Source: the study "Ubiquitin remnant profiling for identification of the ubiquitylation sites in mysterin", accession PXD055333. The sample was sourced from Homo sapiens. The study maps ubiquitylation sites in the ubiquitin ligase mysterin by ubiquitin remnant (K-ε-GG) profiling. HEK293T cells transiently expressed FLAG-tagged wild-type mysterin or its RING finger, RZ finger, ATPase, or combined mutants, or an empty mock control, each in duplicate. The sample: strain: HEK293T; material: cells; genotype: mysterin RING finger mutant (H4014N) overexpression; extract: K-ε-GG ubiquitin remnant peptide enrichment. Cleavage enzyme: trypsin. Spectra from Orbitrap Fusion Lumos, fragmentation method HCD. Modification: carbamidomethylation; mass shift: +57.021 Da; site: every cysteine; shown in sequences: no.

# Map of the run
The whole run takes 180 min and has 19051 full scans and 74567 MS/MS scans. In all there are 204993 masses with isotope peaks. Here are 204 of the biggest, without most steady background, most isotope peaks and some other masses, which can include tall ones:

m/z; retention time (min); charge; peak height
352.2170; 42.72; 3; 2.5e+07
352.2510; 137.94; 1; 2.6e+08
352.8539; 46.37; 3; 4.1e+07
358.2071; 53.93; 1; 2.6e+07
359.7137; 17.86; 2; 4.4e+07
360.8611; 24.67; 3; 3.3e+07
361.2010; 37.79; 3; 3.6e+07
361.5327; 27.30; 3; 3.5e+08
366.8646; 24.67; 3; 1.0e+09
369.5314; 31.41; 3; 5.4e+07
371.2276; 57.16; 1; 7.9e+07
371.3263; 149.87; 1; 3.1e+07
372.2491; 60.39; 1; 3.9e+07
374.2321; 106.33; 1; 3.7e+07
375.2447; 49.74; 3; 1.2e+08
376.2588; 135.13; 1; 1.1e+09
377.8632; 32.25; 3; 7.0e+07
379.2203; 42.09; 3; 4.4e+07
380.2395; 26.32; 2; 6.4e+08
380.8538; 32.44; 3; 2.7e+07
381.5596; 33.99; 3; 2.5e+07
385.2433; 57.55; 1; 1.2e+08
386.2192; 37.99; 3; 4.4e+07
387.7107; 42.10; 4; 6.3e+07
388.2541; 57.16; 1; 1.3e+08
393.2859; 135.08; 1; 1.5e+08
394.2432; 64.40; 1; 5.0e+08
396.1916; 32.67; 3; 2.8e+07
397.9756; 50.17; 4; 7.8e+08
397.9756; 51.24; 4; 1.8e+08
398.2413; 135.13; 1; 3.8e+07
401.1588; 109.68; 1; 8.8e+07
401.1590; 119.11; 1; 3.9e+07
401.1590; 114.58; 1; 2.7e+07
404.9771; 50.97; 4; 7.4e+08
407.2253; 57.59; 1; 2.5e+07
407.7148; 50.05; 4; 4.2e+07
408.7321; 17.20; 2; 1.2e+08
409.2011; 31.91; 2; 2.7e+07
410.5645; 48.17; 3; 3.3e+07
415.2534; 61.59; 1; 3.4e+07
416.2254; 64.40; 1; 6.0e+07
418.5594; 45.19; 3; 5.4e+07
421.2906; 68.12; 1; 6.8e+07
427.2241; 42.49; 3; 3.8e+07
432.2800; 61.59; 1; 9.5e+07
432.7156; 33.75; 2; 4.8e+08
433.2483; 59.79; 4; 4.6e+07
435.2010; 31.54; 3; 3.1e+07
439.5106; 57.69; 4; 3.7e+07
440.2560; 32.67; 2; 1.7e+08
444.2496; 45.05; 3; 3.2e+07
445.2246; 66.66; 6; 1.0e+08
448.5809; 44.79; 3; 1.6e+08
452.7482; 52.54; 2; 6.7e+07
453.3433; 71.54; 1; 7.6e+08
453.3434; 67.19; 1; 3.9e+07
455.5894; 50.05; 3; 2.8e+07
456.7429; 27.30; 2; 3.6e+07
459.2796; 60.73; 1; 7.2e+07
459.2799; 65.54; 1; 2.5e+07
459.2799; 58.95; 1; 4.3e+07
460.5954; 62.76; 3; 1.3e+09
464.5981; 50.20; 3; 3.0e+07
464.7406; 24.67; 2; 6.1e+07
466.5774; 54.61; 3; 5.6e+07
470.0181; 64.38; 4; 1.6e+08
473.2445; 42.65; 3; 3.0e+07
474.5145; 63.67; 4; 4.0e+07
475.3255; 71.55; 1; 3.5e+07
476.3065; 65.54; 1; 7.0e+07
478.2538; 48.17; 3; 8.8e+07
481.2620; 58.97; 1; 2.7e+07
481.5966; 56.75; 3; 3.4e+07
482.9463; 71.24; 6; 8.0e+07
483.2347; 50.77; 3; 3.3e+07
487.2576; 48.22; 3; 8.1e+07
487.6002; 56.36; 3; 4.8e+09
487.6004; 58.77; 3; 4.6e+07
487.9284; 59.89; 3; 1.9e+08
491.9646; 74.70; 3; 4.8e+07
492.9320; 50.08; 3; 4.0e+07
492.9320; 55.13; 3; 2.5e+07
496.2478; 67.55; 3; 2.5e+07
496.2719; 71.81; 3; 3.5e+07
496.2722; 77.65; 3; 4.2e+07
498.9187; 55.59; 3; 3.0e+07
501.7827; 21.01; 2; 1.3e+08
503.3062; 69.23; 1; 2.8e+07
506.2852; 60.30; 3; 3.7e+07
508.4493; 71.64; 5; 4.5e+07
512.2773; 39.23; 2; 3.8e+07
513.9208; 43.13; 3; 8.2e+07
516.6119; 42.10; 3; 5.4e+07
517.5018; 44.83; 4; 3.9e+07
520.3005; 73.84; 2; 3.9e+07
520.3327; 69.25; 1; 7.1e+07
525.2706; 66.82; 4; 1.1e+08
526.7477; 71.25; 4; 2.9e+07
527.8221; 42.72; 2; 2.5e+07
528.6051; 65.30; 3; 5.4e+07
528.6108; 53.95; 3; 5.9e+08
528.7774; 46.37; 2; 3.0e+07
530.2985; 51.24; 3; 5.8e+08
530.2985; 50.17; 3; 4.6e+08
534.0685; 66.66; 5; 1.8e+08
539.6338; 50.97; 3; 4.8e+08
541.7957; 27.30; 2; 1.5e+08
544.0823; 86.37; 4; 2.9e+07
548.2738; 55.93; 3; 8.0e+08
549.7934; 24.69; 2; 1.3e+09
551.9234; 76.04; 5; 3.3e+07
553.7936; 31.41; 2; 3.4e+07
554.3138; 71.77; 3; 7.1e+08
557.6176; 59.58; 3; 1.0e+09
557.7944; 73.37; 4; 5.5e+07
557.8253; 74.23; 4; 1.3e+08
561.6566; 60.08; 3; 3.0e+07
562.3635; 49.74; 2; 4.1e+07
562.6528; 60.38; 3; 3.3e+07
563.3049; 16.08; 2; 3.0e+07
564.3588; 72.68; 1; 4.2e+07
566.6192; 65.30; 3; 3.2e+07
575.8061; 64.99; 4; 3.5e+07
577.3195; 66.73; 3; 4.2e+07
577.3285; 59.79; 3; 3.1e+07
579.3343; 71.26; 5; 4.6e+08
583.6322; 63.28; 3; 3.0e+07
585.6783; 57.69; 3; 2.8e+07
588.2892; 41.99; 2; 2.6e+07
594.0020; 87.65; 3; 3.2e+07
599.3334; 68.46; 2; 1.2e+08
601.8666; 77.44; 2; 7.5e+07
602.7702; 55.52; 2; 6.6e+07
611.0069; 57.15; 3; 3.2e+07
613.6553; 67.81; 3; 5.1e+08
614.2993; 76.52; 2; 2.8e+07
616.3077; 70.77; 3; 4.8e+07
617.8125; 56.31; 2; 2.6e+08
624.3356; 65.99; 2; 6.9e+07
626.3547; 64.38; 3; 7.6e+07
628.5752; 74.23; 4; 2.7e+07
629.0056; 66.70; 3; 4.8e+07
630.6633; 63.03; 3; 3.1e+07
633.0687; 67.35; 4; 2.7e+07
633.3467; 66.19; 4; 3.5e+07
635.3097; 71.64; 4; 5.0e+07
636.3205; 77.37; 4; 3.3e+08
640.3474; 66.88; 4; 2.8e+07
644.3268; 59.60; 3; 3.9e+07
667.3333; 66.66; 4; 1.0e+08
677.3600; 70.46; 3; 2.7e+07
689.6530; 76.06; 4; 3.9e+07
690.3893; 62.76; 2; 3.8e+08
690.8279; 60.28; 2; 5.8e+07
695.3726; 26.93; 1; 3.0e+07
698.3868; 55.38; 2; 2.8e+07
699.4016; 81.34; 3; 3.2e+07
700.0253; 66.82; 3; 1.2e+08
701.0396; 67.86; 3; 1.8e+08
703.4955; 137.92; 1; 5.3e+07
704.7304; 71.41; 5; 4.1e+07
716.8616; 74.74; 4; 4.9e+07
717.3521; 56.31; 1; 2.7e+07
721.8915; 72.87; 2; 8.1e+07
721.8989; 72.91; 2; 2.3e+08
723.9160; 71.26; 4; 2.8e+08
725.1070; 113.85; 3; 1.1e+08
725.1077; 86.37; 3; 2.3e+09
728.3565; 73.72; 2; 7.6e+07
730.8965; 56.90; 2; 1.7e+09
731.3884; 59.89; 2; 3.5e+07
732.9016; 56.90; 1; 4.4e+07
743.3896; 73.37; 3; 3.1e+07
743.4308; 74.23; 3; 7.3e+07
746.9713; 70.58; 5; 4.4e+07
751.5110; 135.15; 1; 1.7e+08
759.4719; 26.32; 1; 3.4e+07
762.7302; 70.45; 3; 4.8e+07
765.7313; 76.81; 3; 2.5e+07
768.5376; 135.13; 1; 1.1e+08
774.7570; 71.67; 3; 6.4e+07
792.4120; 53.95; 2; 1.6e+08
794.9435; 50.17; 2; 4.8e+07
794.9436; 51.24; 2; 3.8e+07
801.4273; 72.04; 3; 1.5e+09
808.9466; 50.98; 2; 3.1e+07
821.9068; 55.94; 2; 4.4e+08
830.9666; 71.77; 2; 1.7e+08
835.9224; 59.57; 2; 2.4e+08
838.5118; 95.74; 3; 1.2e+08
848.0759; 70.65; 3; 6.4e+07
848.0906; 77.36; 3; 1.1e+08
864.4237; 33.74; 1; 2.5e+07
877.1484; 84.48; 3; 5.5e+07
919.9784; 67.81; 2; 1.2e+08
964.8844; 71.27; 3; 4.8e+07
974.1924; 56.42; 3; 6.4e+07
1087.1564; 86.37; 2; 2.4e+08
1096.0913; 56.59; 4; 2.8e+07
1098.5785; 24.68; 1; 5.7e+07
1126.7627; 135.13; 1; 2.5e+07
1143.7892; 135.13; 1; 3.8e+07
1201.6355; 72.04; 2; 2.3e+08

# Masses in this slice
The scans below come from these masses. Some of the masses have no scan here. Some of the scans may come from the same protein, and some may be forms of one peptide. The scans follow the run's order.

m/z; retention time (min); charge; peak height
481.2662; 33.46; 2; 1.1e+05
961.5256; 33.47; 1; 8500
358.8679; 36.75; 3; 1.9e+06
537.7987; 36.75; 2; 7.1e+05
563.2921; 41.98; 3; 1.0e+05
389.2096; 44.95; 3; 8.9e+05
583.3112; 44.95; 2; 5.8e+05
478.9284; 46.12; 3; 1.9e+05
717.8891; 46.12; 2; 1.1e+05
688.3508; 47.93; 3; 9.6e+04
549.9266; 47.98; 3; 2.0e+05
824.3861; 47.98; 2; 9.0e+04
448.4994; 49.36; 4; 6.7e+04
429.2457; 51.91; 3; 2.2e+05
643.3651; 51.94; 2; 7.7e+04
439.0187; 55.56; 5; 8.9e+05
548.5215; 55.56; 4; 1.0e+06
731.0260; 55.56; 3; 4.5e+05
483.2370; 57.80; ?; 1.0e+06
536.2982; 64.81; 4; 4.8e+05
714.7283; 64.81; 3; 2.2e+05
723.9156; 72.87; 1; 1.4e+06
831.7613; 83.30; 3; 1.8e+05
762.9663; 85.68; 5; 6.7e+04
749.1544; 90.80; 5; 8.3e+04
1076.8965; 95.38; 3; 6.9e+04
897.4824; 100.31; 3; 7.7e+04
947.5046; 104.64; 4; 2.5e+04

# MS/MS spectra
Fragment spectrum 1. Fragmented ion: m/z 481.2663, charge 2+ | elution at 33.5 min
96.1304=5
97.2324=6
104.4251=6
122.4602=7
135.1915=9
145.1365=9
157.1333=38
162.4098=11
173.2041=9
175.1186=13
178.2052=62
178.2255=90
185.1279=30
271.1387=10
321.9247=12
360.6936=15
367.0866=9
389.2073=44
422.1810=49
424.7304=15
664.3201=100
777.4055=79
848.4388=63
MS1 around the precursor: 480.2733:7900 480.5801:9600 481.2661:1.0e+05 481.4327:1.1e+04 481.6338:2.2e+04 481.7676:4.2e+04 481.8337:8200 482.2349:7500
Proposed sequence: IAIK(+114.04)SCR
Probability correct: 99%
From: Inhibitor of nuclear factor kappa-B kinase subunit alpha (CHUK, O15111)
Fragment assignments:
96.1304=5 [?]
97.2324=6 [?]
104.4251=6 [?]
122.4602=7 [?]
135.1915=9 [?]
145.1365=9 [?]
157.1333=38 [a2]
162.4098=11 [?]
173.2041=9 [?]
175.1186=13 [y1]
178.2052=62 [?]
178.2255=90 [?]
185.1279=30 [b2]
271.1387=10 [?]
321.9247=12 [?]
360.6936=15 [?]
367.0866=9 [?]
389.2073=44 [y5²⁺]
422.1810=49 [y3]
424.7304=15 [y6²⁺]
664.3201=100 [y4]
777.4055=79 [y5]
848.4388=63 [y6]

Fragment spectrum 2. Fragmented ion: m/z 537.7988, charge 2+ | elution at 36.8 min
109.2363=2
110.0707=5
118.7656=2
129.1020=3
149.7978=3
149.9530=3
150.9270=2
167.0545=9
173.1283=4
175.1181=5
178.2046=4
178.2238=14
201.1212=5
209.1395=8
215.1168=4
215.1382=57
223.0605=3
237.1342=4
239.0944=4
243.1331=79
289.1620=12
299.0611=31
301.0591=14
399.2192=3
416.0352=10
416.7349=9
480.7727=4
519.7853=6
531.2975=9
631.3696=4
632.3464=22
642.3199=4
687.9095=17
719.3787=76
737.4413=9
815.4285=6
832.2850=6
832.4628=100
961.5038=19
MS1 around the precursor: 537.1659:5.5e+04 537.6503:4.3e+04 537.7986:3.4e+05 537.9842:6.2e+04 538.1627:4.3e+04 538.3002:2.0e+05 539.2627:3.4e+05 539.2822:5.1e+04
Proposed sequence: LELSTK(+114.04)NR
Probability correct: 99%
From: Inhibitor of nuclear factor kappa-B kinase subunit alpha (CHUK, O15111)
Fragment assignments:
109.2363=2 [?]
110.0707=5 [?]
118.7656=2 [?]
129.1020=3 [?]
149.7978=3 [?]
149.9530=3 [?]
150.9270=2 [?]
167.0545=9 [?]
173.1283=4 [int(LS-CO)]
175.1181=5 [y1]
178.2046=4 [?]
178.2238=14 [?]
201.1212=5 [int(LS)]
209.1395=8 [?]
215.1168=4 [?]
215.1382=57 [a2]
223.0605=3 [?]
237.1342=4 [?]
239.0944=4 [?]
243.1331=79 [b2]
289.1620=12 [y2]
299.0611=31 [?]
301.0591=14 [?]
399.2192=3 [?]
416.0352=10 [?]
416.7349=9 [y6²⁺]
480.7727=4 [?]
519.7853=6 [?]
531.2975=9 [y3]
631.3696=4 [?]
632.3464=22 [y4]
642.3199=4 [?]
687.9095=17 [?]
719.3787=76 [y5]
737.4413=9 [?]
815.4285=6 [y6-NH3]
832.2850=6 [?]
832.4628=100 [y6]
961.5038=19 [y7]

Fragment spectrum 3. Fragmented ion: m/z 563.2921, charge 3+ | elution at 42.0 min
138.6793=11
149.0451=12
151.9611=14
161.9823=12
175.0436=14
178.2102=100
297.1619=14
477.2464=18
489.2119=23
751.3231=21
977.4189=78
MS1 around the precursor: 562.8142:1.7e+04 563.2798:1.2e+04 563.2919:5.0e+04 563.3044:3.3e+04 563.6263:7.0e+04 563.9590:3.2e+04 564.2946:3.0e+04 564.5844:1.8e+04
Proposed sequence: K(+114.04)LLNKPENCCGLK
Probability correct: 45%
Competing matches: KLLNK(+114.04)PENCCGLK 45%
From: Inhibitor of nuclear factor kappa-B kinase subunit alpha (CHUK, O15111)
Fragment assignments, taking the likeliest candidate:
138.6793=11 [?]
149.0451=12 [?]
151.9611=14 [?]
161.9823=12 [?]
175.0436=14 [?]
178.2102=100 [?]
297.1619=14 [?]
477.2464=18 [y4]
489.2119=23 [y8²⁺]
751.3231=21 [y6]
977.4189=78 [y8]

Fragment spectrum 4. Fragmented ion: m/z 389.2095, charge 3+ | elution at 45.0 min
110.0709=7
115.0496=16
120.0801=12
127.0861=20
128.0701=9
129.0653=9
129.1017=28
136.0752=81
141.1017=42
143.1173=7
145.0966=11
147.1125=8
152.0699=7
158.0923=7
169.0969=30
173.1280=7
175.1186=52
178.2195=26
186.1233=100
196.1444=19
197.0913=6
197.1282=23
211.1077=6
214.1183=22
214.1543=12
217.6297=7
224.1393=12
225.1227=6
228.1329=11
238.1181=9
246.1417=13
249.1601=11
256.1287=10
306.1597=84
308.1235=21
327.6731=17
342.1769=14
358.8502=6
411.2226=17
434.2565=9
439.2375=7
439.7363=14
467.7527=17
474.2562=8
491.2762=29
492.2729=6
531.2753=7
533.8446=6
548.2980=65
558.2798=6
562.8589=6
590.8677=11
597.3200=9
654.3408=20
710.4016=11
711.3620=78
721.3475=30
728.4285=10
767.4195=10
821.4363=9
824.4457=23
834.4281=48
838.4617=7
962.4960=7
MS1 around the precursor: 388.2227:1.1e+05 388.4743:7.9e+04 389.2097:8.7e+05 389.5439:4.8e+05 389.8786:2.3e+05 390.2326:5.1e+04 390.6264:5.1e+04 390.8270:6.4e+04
Proposed sequence: NVQLYK(+114.04)MR
Probability correct: 99%
From: Proteasome subunit beta type-2 (PSMB2, P49721)
Fragment assignments:
110.0709=7 [?]
115.0496=16 [?]
120.0801=12 [?]
127.0861=20 [?]
128.0701=9 [?]
129.0653=9 [?]
129.1017=28 [?]
136.0752=81 [Imm-Y]
141.1017=42 [?]
143.1173=7 [?]
145.0966=11 [?]
147.1125=8 [?]
152.0699=7 [?]
158.0923=7 [y1-NH3]
169.0969=30 [?]
173.1280=7 [?]
175.1186=52 [y1]
178.2195=26 [?]
186.1233=100 [a2]
196.1444=19 [?]
197.0913=6 [b2-NH3]
197.1282=23 [?]
211.1077=6 [?]
214.1183=22 [b2]
214.1543=12 [?]
217.6297=7 [?]
224.1393=12 [?]
225.1227=6 [?]
228.1329=11 [int(VQ)]
238.1181=9 [?]
246.1417=13 [?]
249.1601=11 [?]
256.1287=10 [?]
306.1597=84 [y2]
308.1235=21 [?]
327.6731=17 [?]
342.1769=14 [b3]
358.8502=6 [?]
411.2226=17 [?]
434.2565=9 [?]
439.2375=7 [?]
439.7363=14 [?]
467.7527=17 [?]
474.2562=8 [?]
491.2762=29 [?]
492.2729=6 [?]
531.2753=7 [y3-NH3]
533.8446=6 [?]
548.2980=65 [y3]
558.2798=6 [?]
562.8589=6 [?]
590.8677=11 [?]
597.3200=9 [?]
654.3408=20 [?]
710.4016=11 [?]
711.3620=78 [y4]
721.3475=30 [?]
728.4285=10 [?]
767.4195=10 [?]
821.4363=9 [?]
824.4457=23 [y5]
834.4281=48 [?]
838.4617=7 [?]
962.4960=7 [?]

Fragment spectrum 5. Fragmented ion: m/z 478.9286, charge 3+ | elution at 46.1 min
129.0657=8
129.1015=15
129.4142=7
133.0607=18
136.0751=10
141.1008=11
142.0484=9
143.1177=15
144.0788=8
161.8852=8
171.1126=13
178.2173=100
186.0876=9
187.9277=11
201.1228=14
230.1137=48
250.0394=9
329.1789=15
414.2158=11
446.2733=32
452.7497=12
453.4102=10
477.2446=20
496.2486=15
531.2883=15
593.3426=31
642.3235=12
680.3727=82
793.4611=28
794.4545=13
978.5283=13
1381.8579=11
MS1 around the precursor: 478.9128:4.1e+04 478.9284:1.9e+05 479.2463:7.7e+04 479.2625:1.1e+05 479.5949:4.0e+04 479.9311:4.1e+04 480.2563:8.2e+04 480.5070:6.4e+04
Proposed sequence: TQVAGGQLSFK(+114.04)GK
Probability correct: 95%
From: Ran GTPase-activating protein 1 (RANGAP1, P46060)
Fragment assignments:
129.0657=8 [int(AG)]
129.1015=15 [y1-H2O]
129.4142=7 [?]
133.0607=18 [?]
136.0751=10 [?]
141.1008=11 [?]
142.0484=9 [?]
143.1177=15 [int(VA-CO)]
144.0788=8 [?]
161.8852=8 [?]
171.1126=13 [int(VA)]
178.2173=100 [?]
186.0876=9 [int(GQ)]
187.9277=11 [?]
201.1228=14 [int(LS)]
230.1137=48 [b2]
250.0394=9 [?]
329.1789=15 [b3]
414.2158=11 [?]
446.2733=32 [y3]
452.7497=12 [y7-NH3²⁺]
453.4102=10 [?]
477.2446=20 [int(SFK(+114.04))]
496.2486=15 [b6-H2O]
531.2883=15 [?]
593.3426=31 [y4]
642.3235=12 [b7]
680.3727=82 [y5]
793.4611=28 [y6]
794.4545=13 [?]
978.5283=13 [y8]
1381.8579=11 [?]

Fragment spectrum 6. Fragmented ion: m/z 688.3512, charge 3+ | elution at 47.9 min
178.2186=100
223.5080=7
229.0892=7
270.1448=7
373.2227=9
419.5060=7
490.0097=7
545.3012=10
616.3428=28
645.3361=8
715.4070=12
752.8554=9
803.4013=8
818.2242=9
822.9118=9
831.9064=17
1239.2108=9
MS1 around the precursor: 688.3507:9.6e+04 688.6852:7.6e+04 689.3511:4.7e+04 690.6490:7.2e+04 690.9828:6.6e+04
Proposed sequence: MGVPFLLHEDHLDVSPTR
Probability correct: 45%
From: Protein unc-80 homolog (UNC80, Q8N2C7), if the peptide is right
Fragment assignments:
178.2186=100 [?]
223.5080=7 [?]
229.0892=7 [?]
270.1448=7 [?]
373.2227=9 [y3]
419.5060=7 [?]
490.0097=7 [?]
545.3012=10 [?]
616.3428=28 [?]
645.3361=8 [b6]
715.4070=12 [?]
752.8554=9 [b13²⁺]
803.4013=8 [?]
818.2242=9 [?]
822.9118=9 [?]
831.9064=17 [?]
1239.2108=9 [?]

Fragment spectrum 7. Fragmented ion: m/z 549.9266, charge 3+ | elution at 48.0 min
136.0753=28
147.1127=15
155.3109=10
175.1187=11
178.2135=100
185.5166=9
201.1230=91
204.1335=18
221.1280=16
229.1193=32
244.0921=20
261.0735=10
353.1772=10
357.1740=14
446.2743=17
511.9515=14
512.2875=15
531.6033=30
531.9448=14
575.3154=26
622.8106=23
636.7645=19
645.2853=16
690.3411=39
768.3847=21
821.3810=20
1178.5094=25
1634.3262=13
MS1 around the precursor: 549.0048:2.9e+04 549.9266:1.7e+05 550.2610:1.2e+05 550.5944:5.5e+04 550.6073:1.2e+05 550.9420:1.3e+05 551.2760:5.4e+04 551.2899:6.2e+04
Proposed sequence: DLIQDQNMDEK(+114.04)GK
Probability correct: 99%
From: Pinin (PNN, Q9H307)
Fragment assignments:
136.0753=28 [?]
147.1127=15 [y1]
155.3109=10 [?]
175.1187=11 [?]
178.2135=100 [?]
185.5166=9 [?]
201.1230=91 [a2]
204.1335=18 [y2]
221.1280=16 [?]
229.1193=32 [b2]
244.0921=20 [int(QD)]
261.0735=10 [?]
353.1772=10 [?]
357.1740=14 [int(IQD)]
446.2743=17 [y3]
511.9515=14 [?]
512.2875=15 [?]
531.6033=30 [?]
531.9448=14 [?]
575.3154=26 [y4]
622.8106=23 [?]
636.7645=19 [?]
645.2853=16 [?]
690.3411=39 [y5]
768.3847=21 [?]
821.3810=20 [y6]
1178.5094=25 [y9]
1634.3262=13 [?]

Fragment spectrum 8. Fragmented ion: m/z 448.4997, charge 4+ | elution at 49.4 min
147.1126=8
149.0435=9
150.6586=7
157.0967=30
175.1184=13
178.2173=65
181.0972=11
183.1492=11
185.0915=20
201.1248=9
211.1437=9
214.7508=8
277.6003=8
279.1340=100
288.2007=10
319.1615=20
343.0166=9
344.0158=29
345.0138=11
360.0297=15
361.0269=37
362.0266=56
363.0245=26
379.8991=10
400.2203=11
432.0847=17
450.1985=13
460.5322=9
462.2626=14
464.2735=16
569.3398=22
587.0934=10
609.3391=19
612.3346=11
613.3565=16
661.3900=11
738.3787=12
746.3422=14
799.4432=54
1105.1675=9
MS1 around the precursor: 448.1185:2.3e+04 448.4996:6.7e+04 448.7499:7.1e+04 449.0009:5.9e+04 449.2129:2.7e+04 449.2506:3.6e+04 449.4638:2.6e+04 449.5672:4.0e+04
Proposed sequence: GVEPSPSPIKPGDIK(+114.04)R
Probability correct: 90%
From: Ubiquitin recognition factor in ER-associated degradation protein 1 (UFD1, Q92890)
Fragment assignments:
147.1126=8 [?]
149.0435=9 [?]
150.6586=7 [?]
157.0967=30 [b2]
175.1184=13 [y1]
178.2173=65 [?]
181.0972=11 [?]
183.1492=11 [?]
185.0915=20 [?]
201.1248=9 [?]
211.1437=9 [?]
214.7508=8 [?]
277.6003=8 [?]
279.1340=100 [?]
288.2007=10 [?]
319.1615=20 [?]
343.0166=9 [?]
344.0158=29 [?]
345.0138=11 [?]
360.0297=15 [?]
361.0269=37 [?]
362.0266=56 [?]
363.0245=26 [?]
379.8991=10 [y9³⁺]
400.2203=11 [y6²⁺]
432.0847=17 [?]
450.1985=13 [?]
460.5322=9 [?]
462.2626=14 [?]
464.2735=16 [y7²⁺]
569.3398=22 [y9²⁺]
587.0934=10 [?]
609.3391=19 [?]
612.3346=11 [?]
613.3565=16 [?]
661.3900=11 [y11²⁺]
738.3787=12 [?]
746.3422=14 [?]
799.4432=54 [y6]
1105.1675=9 [?]

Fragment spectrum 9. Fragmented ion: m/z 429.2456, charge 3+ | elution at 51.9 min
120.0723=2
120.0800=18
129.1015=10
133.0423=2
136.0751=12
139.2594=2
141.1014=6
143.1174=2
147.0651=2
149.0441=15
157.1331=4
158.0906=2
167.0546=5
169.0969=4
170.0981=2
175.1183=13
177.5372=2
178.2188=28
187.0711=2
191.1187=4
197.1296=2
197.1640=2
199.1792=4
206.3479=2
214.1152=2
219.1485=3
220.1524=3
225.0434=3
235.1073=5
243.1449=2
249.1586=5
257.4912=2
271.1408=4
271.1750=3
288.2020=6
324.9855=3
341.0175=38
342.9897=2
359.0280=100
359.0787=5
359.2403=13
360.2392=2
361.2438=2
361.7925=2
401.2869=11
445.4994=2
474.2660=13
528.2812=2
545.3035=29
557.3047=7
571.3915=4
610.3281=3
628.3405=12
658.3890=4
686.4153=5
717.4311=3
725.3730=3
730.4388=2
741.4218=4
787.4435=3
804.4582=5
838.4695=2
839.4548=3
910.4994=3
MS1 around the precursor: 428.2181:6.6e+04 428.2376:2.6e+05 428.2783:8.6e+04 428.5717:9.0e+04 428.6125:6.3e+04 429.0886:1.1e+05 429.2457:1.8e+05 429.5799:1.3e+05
Proposed sequence: SK(+114.04)GAVAIADAIR
Probability correct: 99%
From: Ran GTPase-activating protein 1 (RANGAP1, P46060)
Fragment assignments:
120.0723=2 [?]
120.0800=18 [?]
129.1015=10 [?]
133.0423=2 [?]
136.0751=12 [?]
139.2594=2 [?]
141.1014=6 [?]
143.1174=2 [?]
147.0651=2 [?]
149.0441=15 [?]
157.1331=4 [?]
158.0906=2 [y1-NH3]
167.0546=5 [?]
169.0969=4 [?]
170.0981=2 [?]
175.1183=13 [y1]
177.5372=2 [?]
178.2188=28 [?]
187.0711=2 [?]
191.1187=4 [?]
197.1296=2 [?]
197.1640=2 [?]
199.1792=4 [?]
206.3479=2 [?]
214.1152=2 [?]
219.1485=3 [?]
220.1524=3 [?]
225.0434=3 [?]
235.1073=5 [?]
243.1449=2 [?]
249.1586=5 [?]
257.4912=2 [?]
271.1408=4 [?]
271.1750=3 [y2-NH3]
288.2020=6 [y2]
324.9855=3 [?]
341.0175=38 [?]
342.9897=2 [?]
359.0280=100 [?]
359.0787=5 [?]
359.2403=13 [y3]
360.2392=2 [?]
361.2438=2 [?]
361.7925=2 [?]
401.2869=11 [?]
445.4994=2 [?]
474.2660=13 [y4]
528.2812=2 [y5-NH3]
545.3035=29 [y5]
557.3047=7 [b5]
571.3915=4 [?]
610.3281=3 [b6-H2O]
628.3405=12 [b6]
658.3890=4 [y6]
686.4153=5 [?]
717.4311=3 [?]
725.3730=3 [?]
730.4388=2 [?]
741.4218=4 [b7]
787.4435=3 [?]
804.4582=5 [?]
838.4695=2 [?]
839.4548=3 [?]
910.4994=3 [?]

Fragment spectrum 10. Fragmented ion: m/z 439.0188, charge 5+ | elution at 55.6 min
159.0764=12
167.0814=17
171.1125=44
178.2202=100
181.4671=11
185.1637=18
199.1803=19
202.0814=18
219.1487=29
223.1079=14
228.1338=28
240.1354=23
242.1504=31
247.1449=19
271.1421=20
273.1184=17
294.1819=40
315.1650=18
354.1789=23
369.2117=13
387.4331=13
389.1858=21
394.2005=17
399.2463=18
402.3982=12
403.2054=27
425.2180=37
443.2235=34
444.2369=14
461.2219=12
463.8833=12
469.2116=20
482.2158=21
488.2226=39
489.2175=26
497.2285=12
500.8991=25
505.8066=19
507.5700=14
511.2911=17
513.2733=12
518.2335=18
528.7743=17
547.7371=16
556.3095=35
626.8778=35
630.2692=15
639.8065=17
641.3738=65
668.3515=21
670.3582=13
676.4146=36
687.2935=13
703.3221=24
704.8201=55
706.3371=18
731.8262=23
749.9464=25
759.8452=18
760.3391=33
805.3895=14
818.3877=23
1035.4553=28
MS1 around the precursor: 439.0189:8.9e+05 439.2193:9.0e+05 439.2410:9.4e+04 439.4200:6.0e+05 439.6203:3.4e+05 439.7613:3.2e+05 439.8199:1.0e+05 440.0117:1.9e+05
Proposed sequence: VAASNIVQMK(+114.04)DDHDKMFK
Probability correct: 99%
From: Proteasome subunit beta type-2 (PSMB2, P49721)
Fragment assignments:
159.0764=12 [?]
167.0814=17 [?]
171.1125=44 [b2]
178.2202=100 [?]
181.4671=11 [?]
185.1637=18 [?]
199.1803=19 [?]
202.0814=18 [?]
219.1487=29 [?]
223.1079=14 [?]
228.1338=28 [?]
240.1354=23 [?]
242.1504=31 [b3]
247.1449=19 [?]
271.1421=20 [?]
273.1184=17 [int(ASN)]
294.1819=40 [y2]
315.1650=18 [int(SNI)]
354.1789=23 [?]
369.2117=13 [?]
387.4331=13 [?]
389.1858=21 [?]
394.2005=17 [y6-H2O²⁺]
399.2463=18 [?]
402.3982=12 [?]
403.2054=27 [y6²⁺]
425.2180=37 [y3]
443.2235=34 [b5]
444.2369=14 [?]
461.2219=12 [?]
463.8833=12 [?]
469.2116=20 [?]
482.2158=21 [?]
488.2226=39 [?]
489.2175=26 [?]
497.2285=12 [?]
500.8991=25 [?]
505.8066=19 [?]
507.5700=14 [?]
511.2911=17 [?]
513.2733=12 [?]
518.2335=18 [y8²⁺]
528.7743=17 [?]
547.7371=16 [?]
556.3095=35 [b6]
626.8778=35 [?]
630.2692=15 [?]
639.8065=17 [?]
641.3738=65 [?]
668.3515=21 [y5]
670.3582=13 [?]
676.4146=36 [?]
687.2935=13 [?]
703.3221=24 [?]
704.8201=55 [y10²⁺]
706.3371=18 [?]
731.8262=23 [?]
749.9464=25 [?]
759.8452=18 [y11-H2O²⁺]
760.3391=33 [y11-NH3²⁺]
805.3895=14 [?]
818.3877=23 [y12²⁺]
1035.4553=28 [y8]

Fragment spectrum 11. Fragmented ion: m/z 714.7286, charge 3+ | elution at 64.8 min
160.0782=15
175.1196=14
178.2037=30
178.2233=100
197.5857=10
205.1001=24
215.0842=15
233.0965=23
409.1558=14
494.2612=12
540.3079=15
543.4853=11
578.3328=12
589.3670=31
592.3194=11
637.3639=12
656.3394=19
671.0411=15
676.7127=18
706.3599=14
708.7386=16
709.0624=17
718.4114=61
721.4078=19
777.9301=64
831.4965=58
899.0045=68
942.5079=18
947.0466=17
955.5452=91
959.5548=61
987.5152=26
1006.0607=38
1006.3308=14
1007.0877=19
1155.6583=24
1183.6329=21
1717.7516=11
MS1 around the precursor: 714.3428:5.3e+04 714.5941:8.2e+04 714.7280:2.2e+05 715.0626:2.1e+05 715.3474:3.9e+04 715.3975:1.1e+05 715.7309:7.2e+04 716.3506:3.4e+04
Proposed sequence: MTLK(+114.04)NREPVQLETLSIR
Probability correct: 99%
From: Small nuclear ribonucleoprotein Sm D1 (SNRPD1, P62314)
Fragment assignments:
160.0782=15 [?]
175.1196=14 [y1]
178.2037=30 [?]
178.2233=100 [?]
197.5857=10 [?]
205.1001=24 [a2]
215.0842=15 [b2-H2O]
233.0965=23 [b2]
409.1558=14 [?]
494.2612=12 [b7²⁺]
540.3079=15 [?]
543.4853=11 [?]
578.3328=12 [y10²⁺]
589.3670=31 [y5]
592.3194=11 [b9²⁺]
637.3639=12 [y15³⁺]
656.3394=19 [b10²⁺]
671.0411=15 [?]
676.7127=18 [?]
706.3599=14 [?]
708.7386=16 [precursor-H2O³⁺]
709.0624=17 [precursor-NH3³⁺]
718.4114=61 [y6]
721.4078=19 [?]
777.9301=64 [y13²⁺]
831.4965=58 [y7]
899.0045=68 [y14²⁺]
942.5079=18 [?]
947.0466=17 [y15-NH3²⁺]
955.5452=91 [y15²⁺]
959.5548=61 [y8]
987.5152=26 [b7]
1006.0607=38 [y16²⁺]
1006.3308=14 [?]
1007.0877=19 [?]
1155.6583=24 [y10]
1183.6329=21 [b9]
1717.7516=11 [?]

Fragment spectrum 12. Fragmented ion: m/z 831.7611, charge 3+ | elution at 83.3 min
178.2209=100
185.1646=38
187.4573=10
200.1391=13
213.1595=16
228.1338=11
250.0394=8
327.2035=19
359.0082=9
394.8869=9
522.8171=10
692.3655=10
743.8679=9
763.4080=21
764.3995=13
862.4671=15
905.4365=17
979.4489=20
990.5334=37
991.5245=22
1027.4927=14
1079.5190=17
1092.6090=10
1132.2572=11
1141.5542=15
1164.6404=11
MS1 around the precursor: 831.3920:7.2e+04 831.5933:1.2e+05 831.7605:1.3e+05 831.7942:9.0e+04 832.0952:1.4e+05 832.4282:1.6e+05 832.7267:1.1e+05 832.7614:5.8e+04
Proposed sequence: VINLNDNTFTEK(+114.04)GAVAMAETLK
Probability correct: 90%
From: Ran GTPase-activating protein 1 (RANGAP1, P46060)
Fragment assignments:
178.2209=100 [?]
185.1646=38 [a2]
187.4573=10 [?]
200.1391=13 [?]
213.1595=16 [b2]
228.1338=11 [int(GAV)]
250.0394=8 [?]
327.2035=19 [b3]
359.0082=9 [?]
394.8869=9 [?]
522.8171=10 [?]
692.3655=10 [y6]
743.8679=9 [b12-NH3²⁺]
763.4080=21 [y7]
764.3995=13 [?]
862.4671=15 [y8]
905.4365=17 [?]
979.4489=20 [?]
990.5334=37 [y10]
991.5245=22 [?]
1027.4927=14 [y18²⁺]
1079.5190=17 [?]
1092.6090=10 [?]
1132.2572=11 [?]
1141.5542=15 [?]
1164.6404=11 [?]

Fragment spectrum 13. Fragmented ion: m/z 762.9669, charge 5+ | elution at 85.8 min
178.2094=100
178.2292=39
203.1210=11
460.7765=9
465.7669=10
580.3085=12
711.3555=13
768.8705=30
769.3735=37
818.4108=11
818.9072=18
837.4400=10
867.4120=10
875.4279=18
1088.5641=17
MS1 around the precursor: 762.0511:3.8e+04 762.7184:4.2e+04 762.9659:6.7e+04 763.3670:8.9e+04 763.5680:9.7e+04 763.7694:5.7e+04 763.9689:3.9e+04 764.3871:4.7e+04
Proposed sequence: VMETK(+114.04)PDKAVSIIECDMNVDFDAPLGYKEPER
Probability correct: 30%
Competing matches: VMETKPDK(+114.04)AVSIIECDMNVDFDAPLGYKEPER 30%
From: Ubiquitin recognition factor in ER-associated degradation protein 1 (UFD1, Q92890), if the peptide is right
Fragment assignments, taking the likeliest candidate:
178.2094=100 [?]
178.2292=39 [?]
203.1210=11 [a2]
460.7765=9 [?]
465.7669=10 [?]
580.3085=12 [y10²⁺]
711.3555=13 [y12²⁺]
768.8705=30 [y13²⁺]
769.3735=37 [y13²⁺ 13C]
818.4108=11 [y14²⁺]
818.9072=18 [y14²⁺ 13C]
837.4400=10 [?]
867.4120=10 [?]
875.4279=18 [y15²⁺]
1088.5641=17 [y9]

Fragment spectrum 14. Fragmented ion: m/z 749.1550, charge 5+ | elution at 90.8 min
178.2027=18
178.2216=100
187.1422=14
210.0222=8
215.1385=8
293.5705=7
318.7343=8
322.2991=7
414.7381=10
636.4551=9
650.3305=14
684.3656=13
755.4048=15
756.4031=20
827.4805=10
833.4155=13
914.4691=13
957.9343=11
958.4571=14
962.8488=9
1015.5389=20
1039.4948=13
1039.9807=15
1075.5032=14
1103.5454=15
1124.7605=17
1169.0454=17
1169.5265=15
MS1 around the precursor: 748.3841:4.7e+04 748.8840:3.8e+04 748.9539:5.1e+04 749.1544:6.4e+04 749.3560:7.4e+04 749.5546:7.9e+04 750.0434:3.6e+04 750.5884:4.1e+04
Proposed sequence: RMWPLAFGSGMGLGMAYSNCQHDFQAPYLLHGK as its M+1 isotope
Probability correct: 55%
From: MICOS complex subunit MIC10 (MICOS10, Q5TGZ0), if the peptide is right
Fragment assignments:
178.2027=18 [?]
178.2216=100 [?]
187.1422=14 [?]
210.0222=8 [?]
215.1385=8 [?]
293.5705=7 [?]
318.7343=8 [?]
322.2991=7 [?]
414.7381=10 [?]
636.4551=9 [?]
650.3305=14 [?]
684.3656=13 [b5]
755.4048=15 [b6]
756.4031=20 [b6 13C]
827.4805=10 [y7]
833.4155=13 [?]
914.4691=13 [?]
957.9343=11 [y16²⁺]
958.4571=14 [?]
962.8488=9 [?]
1015.5389=20 [?]
1039.4948=13 [y17²⁺]
1039.9807=15 [?]
1075.5032=14 [?]
1103.5454=15 [b10]
1124.7605=17 [?]
1169.0454=17 [y20²⁺]
1169.5265=15 [?]

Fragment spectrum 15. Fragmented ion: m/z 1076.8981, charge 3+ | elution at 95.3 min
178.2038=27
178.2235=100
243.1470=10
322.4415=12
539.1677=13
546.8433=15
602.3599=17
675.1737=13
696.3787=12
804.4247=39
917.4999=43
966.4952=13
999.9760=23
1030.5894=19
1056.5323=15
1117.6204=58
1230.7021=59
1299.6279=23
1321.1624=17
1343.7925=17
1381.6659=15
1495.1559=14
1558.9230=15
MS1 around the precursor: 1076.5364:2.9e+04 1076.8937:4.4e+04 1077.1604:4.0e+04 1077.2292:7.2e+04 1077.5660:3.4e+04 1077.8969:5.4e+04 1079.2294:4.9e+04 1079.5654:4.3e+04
Proposed sequence: LLNKPENCCGLK(+114.04)ESQILSLLSDIGSGIR
Probability correct: 80%
Competing matches: LLNK(+114.04)PENCCGLKESQILSLLSDIGSGIR 10%
From: Inhibitor of nuclear factor kappa-B kinase subunit alpha (CHUK, O15111)
Fragment assignments, taking the likeliest candidate:
178.2038=27 [?]
178.2235=100 [?]
243.1470=10 [int(NK)]
322.4415=12 [?]
539.1677=13 [?]
546.8433=15 [?]
602.3599=17 [y6]
675.1737=13 [?]
696.3787=12 [?]
804.4247=39 [y8]
917.4999=43 [y9]
966.4952=13 [?]
999.9760=23 [b16²⁺]
1030.5894=19 [y10]
1056.5323=15 [b17²⁺]
1117.6204=58 [y11]
1230.7021=59 [y12]
1299.6279=23 [b11]
1321.1624=17 [?]
1343.7925=17 [y13]
1381.6659=15 [?]
1495.1559=14 [?]
1558.9230=15 [?]

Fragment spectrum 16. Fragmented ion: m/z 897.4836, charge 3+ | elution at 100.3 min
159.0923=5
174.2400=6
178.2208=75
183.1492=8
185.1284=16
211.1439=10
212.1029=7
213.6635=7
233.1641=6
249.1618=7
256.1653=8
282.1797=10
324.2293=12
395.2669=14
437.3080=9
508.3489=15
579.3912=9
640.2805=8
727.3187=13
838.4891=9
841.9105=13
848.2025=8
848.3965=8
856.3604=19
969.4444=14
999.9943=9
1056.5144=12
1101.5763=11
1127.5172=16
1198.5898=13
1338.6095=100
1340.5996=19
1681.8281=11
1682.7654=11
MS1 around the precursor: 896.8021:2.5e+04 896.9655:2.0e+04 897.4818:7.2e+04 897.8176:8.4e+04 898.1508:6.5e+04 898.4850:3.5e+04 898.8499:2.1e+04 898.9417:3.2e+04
Proposed sequence: ALAPLLLAFVTK(+114.04)PNSALESCSFAR
Probability correct: 90%
From: Ran GTPase-activating protein 1 (RANGAP1, P46060)
Fragment assignments:
159.0923=5 [?]
174.2400=6 [?]
178.2208=75 [?]
183.1492=8 [int(PL-CO)]
185.1284=16 [b2]
211.1439=10 [int(PL)]
212.1029=7 [int(PN)]
213.6635=7 [?]
233.1641=6 [?]
249.1618=7 [?]
256.1653=8 [b3]
282.1797=10 [int(LAP)]
324.2293=12 [int(PLL)]
395.2669=14 [int(LAPL)]
437.3080=9 [?]
508.3489=15 [int(PLLLA)]
579.3912=9 [b6]
640.2805=8 [y5]
727.3187=13 [y6]
838.4891=9 [?]
841.9105=13 [?]
848.2025=8 [?]
848.3965=8 [?]
856.3604=19 [y7]
969.4444=14 [y8]
999.9943=9 [y17²⁺]
1056.5144=12 [?]
1101.5763=11 [?]
1127.5172=16 [y10]
1198.5898=13 [?]
1338.6095=100 [y12]
1340.5996=19 [?]
1681.8281=11 [?]
1682.7654=11 [?]

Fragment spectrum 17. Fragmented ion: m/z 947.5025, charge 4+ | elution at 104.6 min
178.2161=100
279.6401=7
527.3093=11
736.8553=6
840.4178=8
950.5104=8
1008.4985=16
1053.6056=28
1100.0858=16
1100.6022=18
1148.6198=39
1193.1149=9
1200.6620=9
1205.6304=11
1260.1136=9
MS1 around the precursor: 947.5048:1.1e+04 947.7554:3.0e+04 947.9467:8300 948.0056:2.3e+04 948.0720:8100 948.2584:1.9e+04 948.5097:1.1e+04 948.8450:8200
Proposed sequence: ILDPNTGEPAPVLSSPPPADVSTFLAFPSPEK(+114.04)LLR
Probability correct: 60%
From: Ran GTPase-activating protein 1 (RANGAP1, P46060), if the peptide is right
Fragment assignments:
178.2161=100 [?]
279.6401=7 [?]
527.3093=11 [y8²⁺]
736.8553=6 [?]
840.4178=8 [b8]
950.5104=8 [?]
1008.4985=16 [b10]
1053.6056=28 [y8]
1100.0858=16 [y19²⁺]
1100.6022=18 [?]
1148.6198=39 [y20²⁺]
1193.1149=9 [?]
1200.6620=9 [y9]
1205.6304=11 [?]
1260.1136=9 [?]

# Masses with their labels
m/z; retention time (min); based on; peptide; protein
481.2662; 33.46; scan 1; IAIK(+114.04)SCR; CHUK
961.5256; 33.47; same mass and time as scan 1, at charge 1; IAIK(+114.04)SCR; CHUK
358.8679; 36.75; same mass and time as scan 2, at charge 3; LELSTK(+114.04)NR; CHUK
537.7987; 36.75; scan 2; LELSTK(+114.04)NR; CHUK
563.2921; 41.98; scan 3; K(+114.04)LLNKPENCCGLK (site uncertain); CHUK
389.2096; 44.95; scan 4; NVQLYK(+114.04)MR; PSMB2
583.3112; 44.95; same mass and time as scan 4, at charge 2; NVQLYK(+114.04)MR; PSMB2
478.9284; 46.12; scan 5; TQVAGGQLSFK(+114.04)GK; RANGAP1
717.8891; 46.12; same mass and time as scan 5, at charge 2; TQVAGGQLSFK(+114.04)GK; RANGAP1
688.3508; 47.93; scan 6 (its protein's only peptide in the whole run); MGVPFLLHEDHLDVSPTR (only a guess); UNC80, if the peptide is right (rests on one peptide)
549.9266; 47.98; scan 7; DLIQDQNMDEK(+114.04)GK; PNN
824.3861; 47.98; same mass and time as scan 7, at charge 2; DLIQDQNMDEK(+114.04)GK; PNN
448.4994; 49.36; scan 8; GVEPSPSPIKPGDIK(+114.04)R; UFD1
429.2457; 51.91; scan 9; SK(+114.04)GAVAIADAIR; RANGAP1
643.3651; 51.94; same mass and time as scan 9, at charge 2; SK(+114.04)GAVAIADAIR; RANGAP1
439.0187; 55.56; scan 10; VAASNIVQMK(+114.04)DDHDKMFK; PSMB2
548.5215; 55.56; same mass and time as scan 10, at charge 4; VAASNIVQMK(+114.04)DDHDKMFK; PSMB2
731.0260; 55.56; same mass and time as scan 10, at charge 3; VAASNIVQMK(+114.04)DDHDKMFK; PSMB2
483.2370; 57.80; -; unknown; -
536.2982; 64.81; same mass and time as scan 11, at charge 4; MTLK(+114.04)NREPVQLETLSIR; SNRPD1
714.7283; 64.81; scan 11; MTLK(+114.04)NREPVQLETLSIR; SNRPD1
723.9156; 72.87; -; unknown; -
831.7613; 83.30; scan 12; VINLNDNTFTEK(+114.04)GAVAMAETLK; RANGAP1
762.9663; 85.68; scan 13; VMETK(+114.04)PDKAVSIIECDMNVDFDAPLGYKEPER (only a guess); UFD1, if the peptide is right
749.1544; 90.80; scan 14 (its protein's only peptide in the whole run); RMWPLAFGSGMGLGMAYSNCQHDFQAPYLLHGK as its M+1 isotope (uncertain); MICOS10, if the peptide is right (rests on one peptide)
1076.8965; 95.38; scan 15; LLNKPENCCGLK(+114.04)ESQILSLLSDIGSGIR (site uncertain); CHUK
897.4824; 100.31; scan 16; ALAPLLLAFVTK(+114.04)PNSALESCSFAR; RANGAP1
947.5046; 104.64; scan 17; ILDPNTGEPAPVLSSPPPADVSTFLAFPSPEK(+114.04)LLR (uncertain); RANGAP1, if the peptide is right

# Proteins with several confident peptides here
- Scans 1, 2, 3 and 15: 4 peptides of Inhibitor of nuclear factor kappa-B kinase subunit alpha (CHUK, O15111). These scans cover residues 41-55 and 105-133 of its 745 residues.
- Scans 4 and 10: 2 peptides of Proteasome subunit beta type-2 (PSMB2, P49721). These scans cover residues 20-37 and 63-70 of its 201 residues.
- Scans 5, 9, 12 and 16: 4 peptides of Ran GTPase-activating protein 1 (RANGAP1, P46060). These scans cover residues 16-28, 240-261, 278-289 and 554-577 of its 587 residues. Scan 17 may belong here too.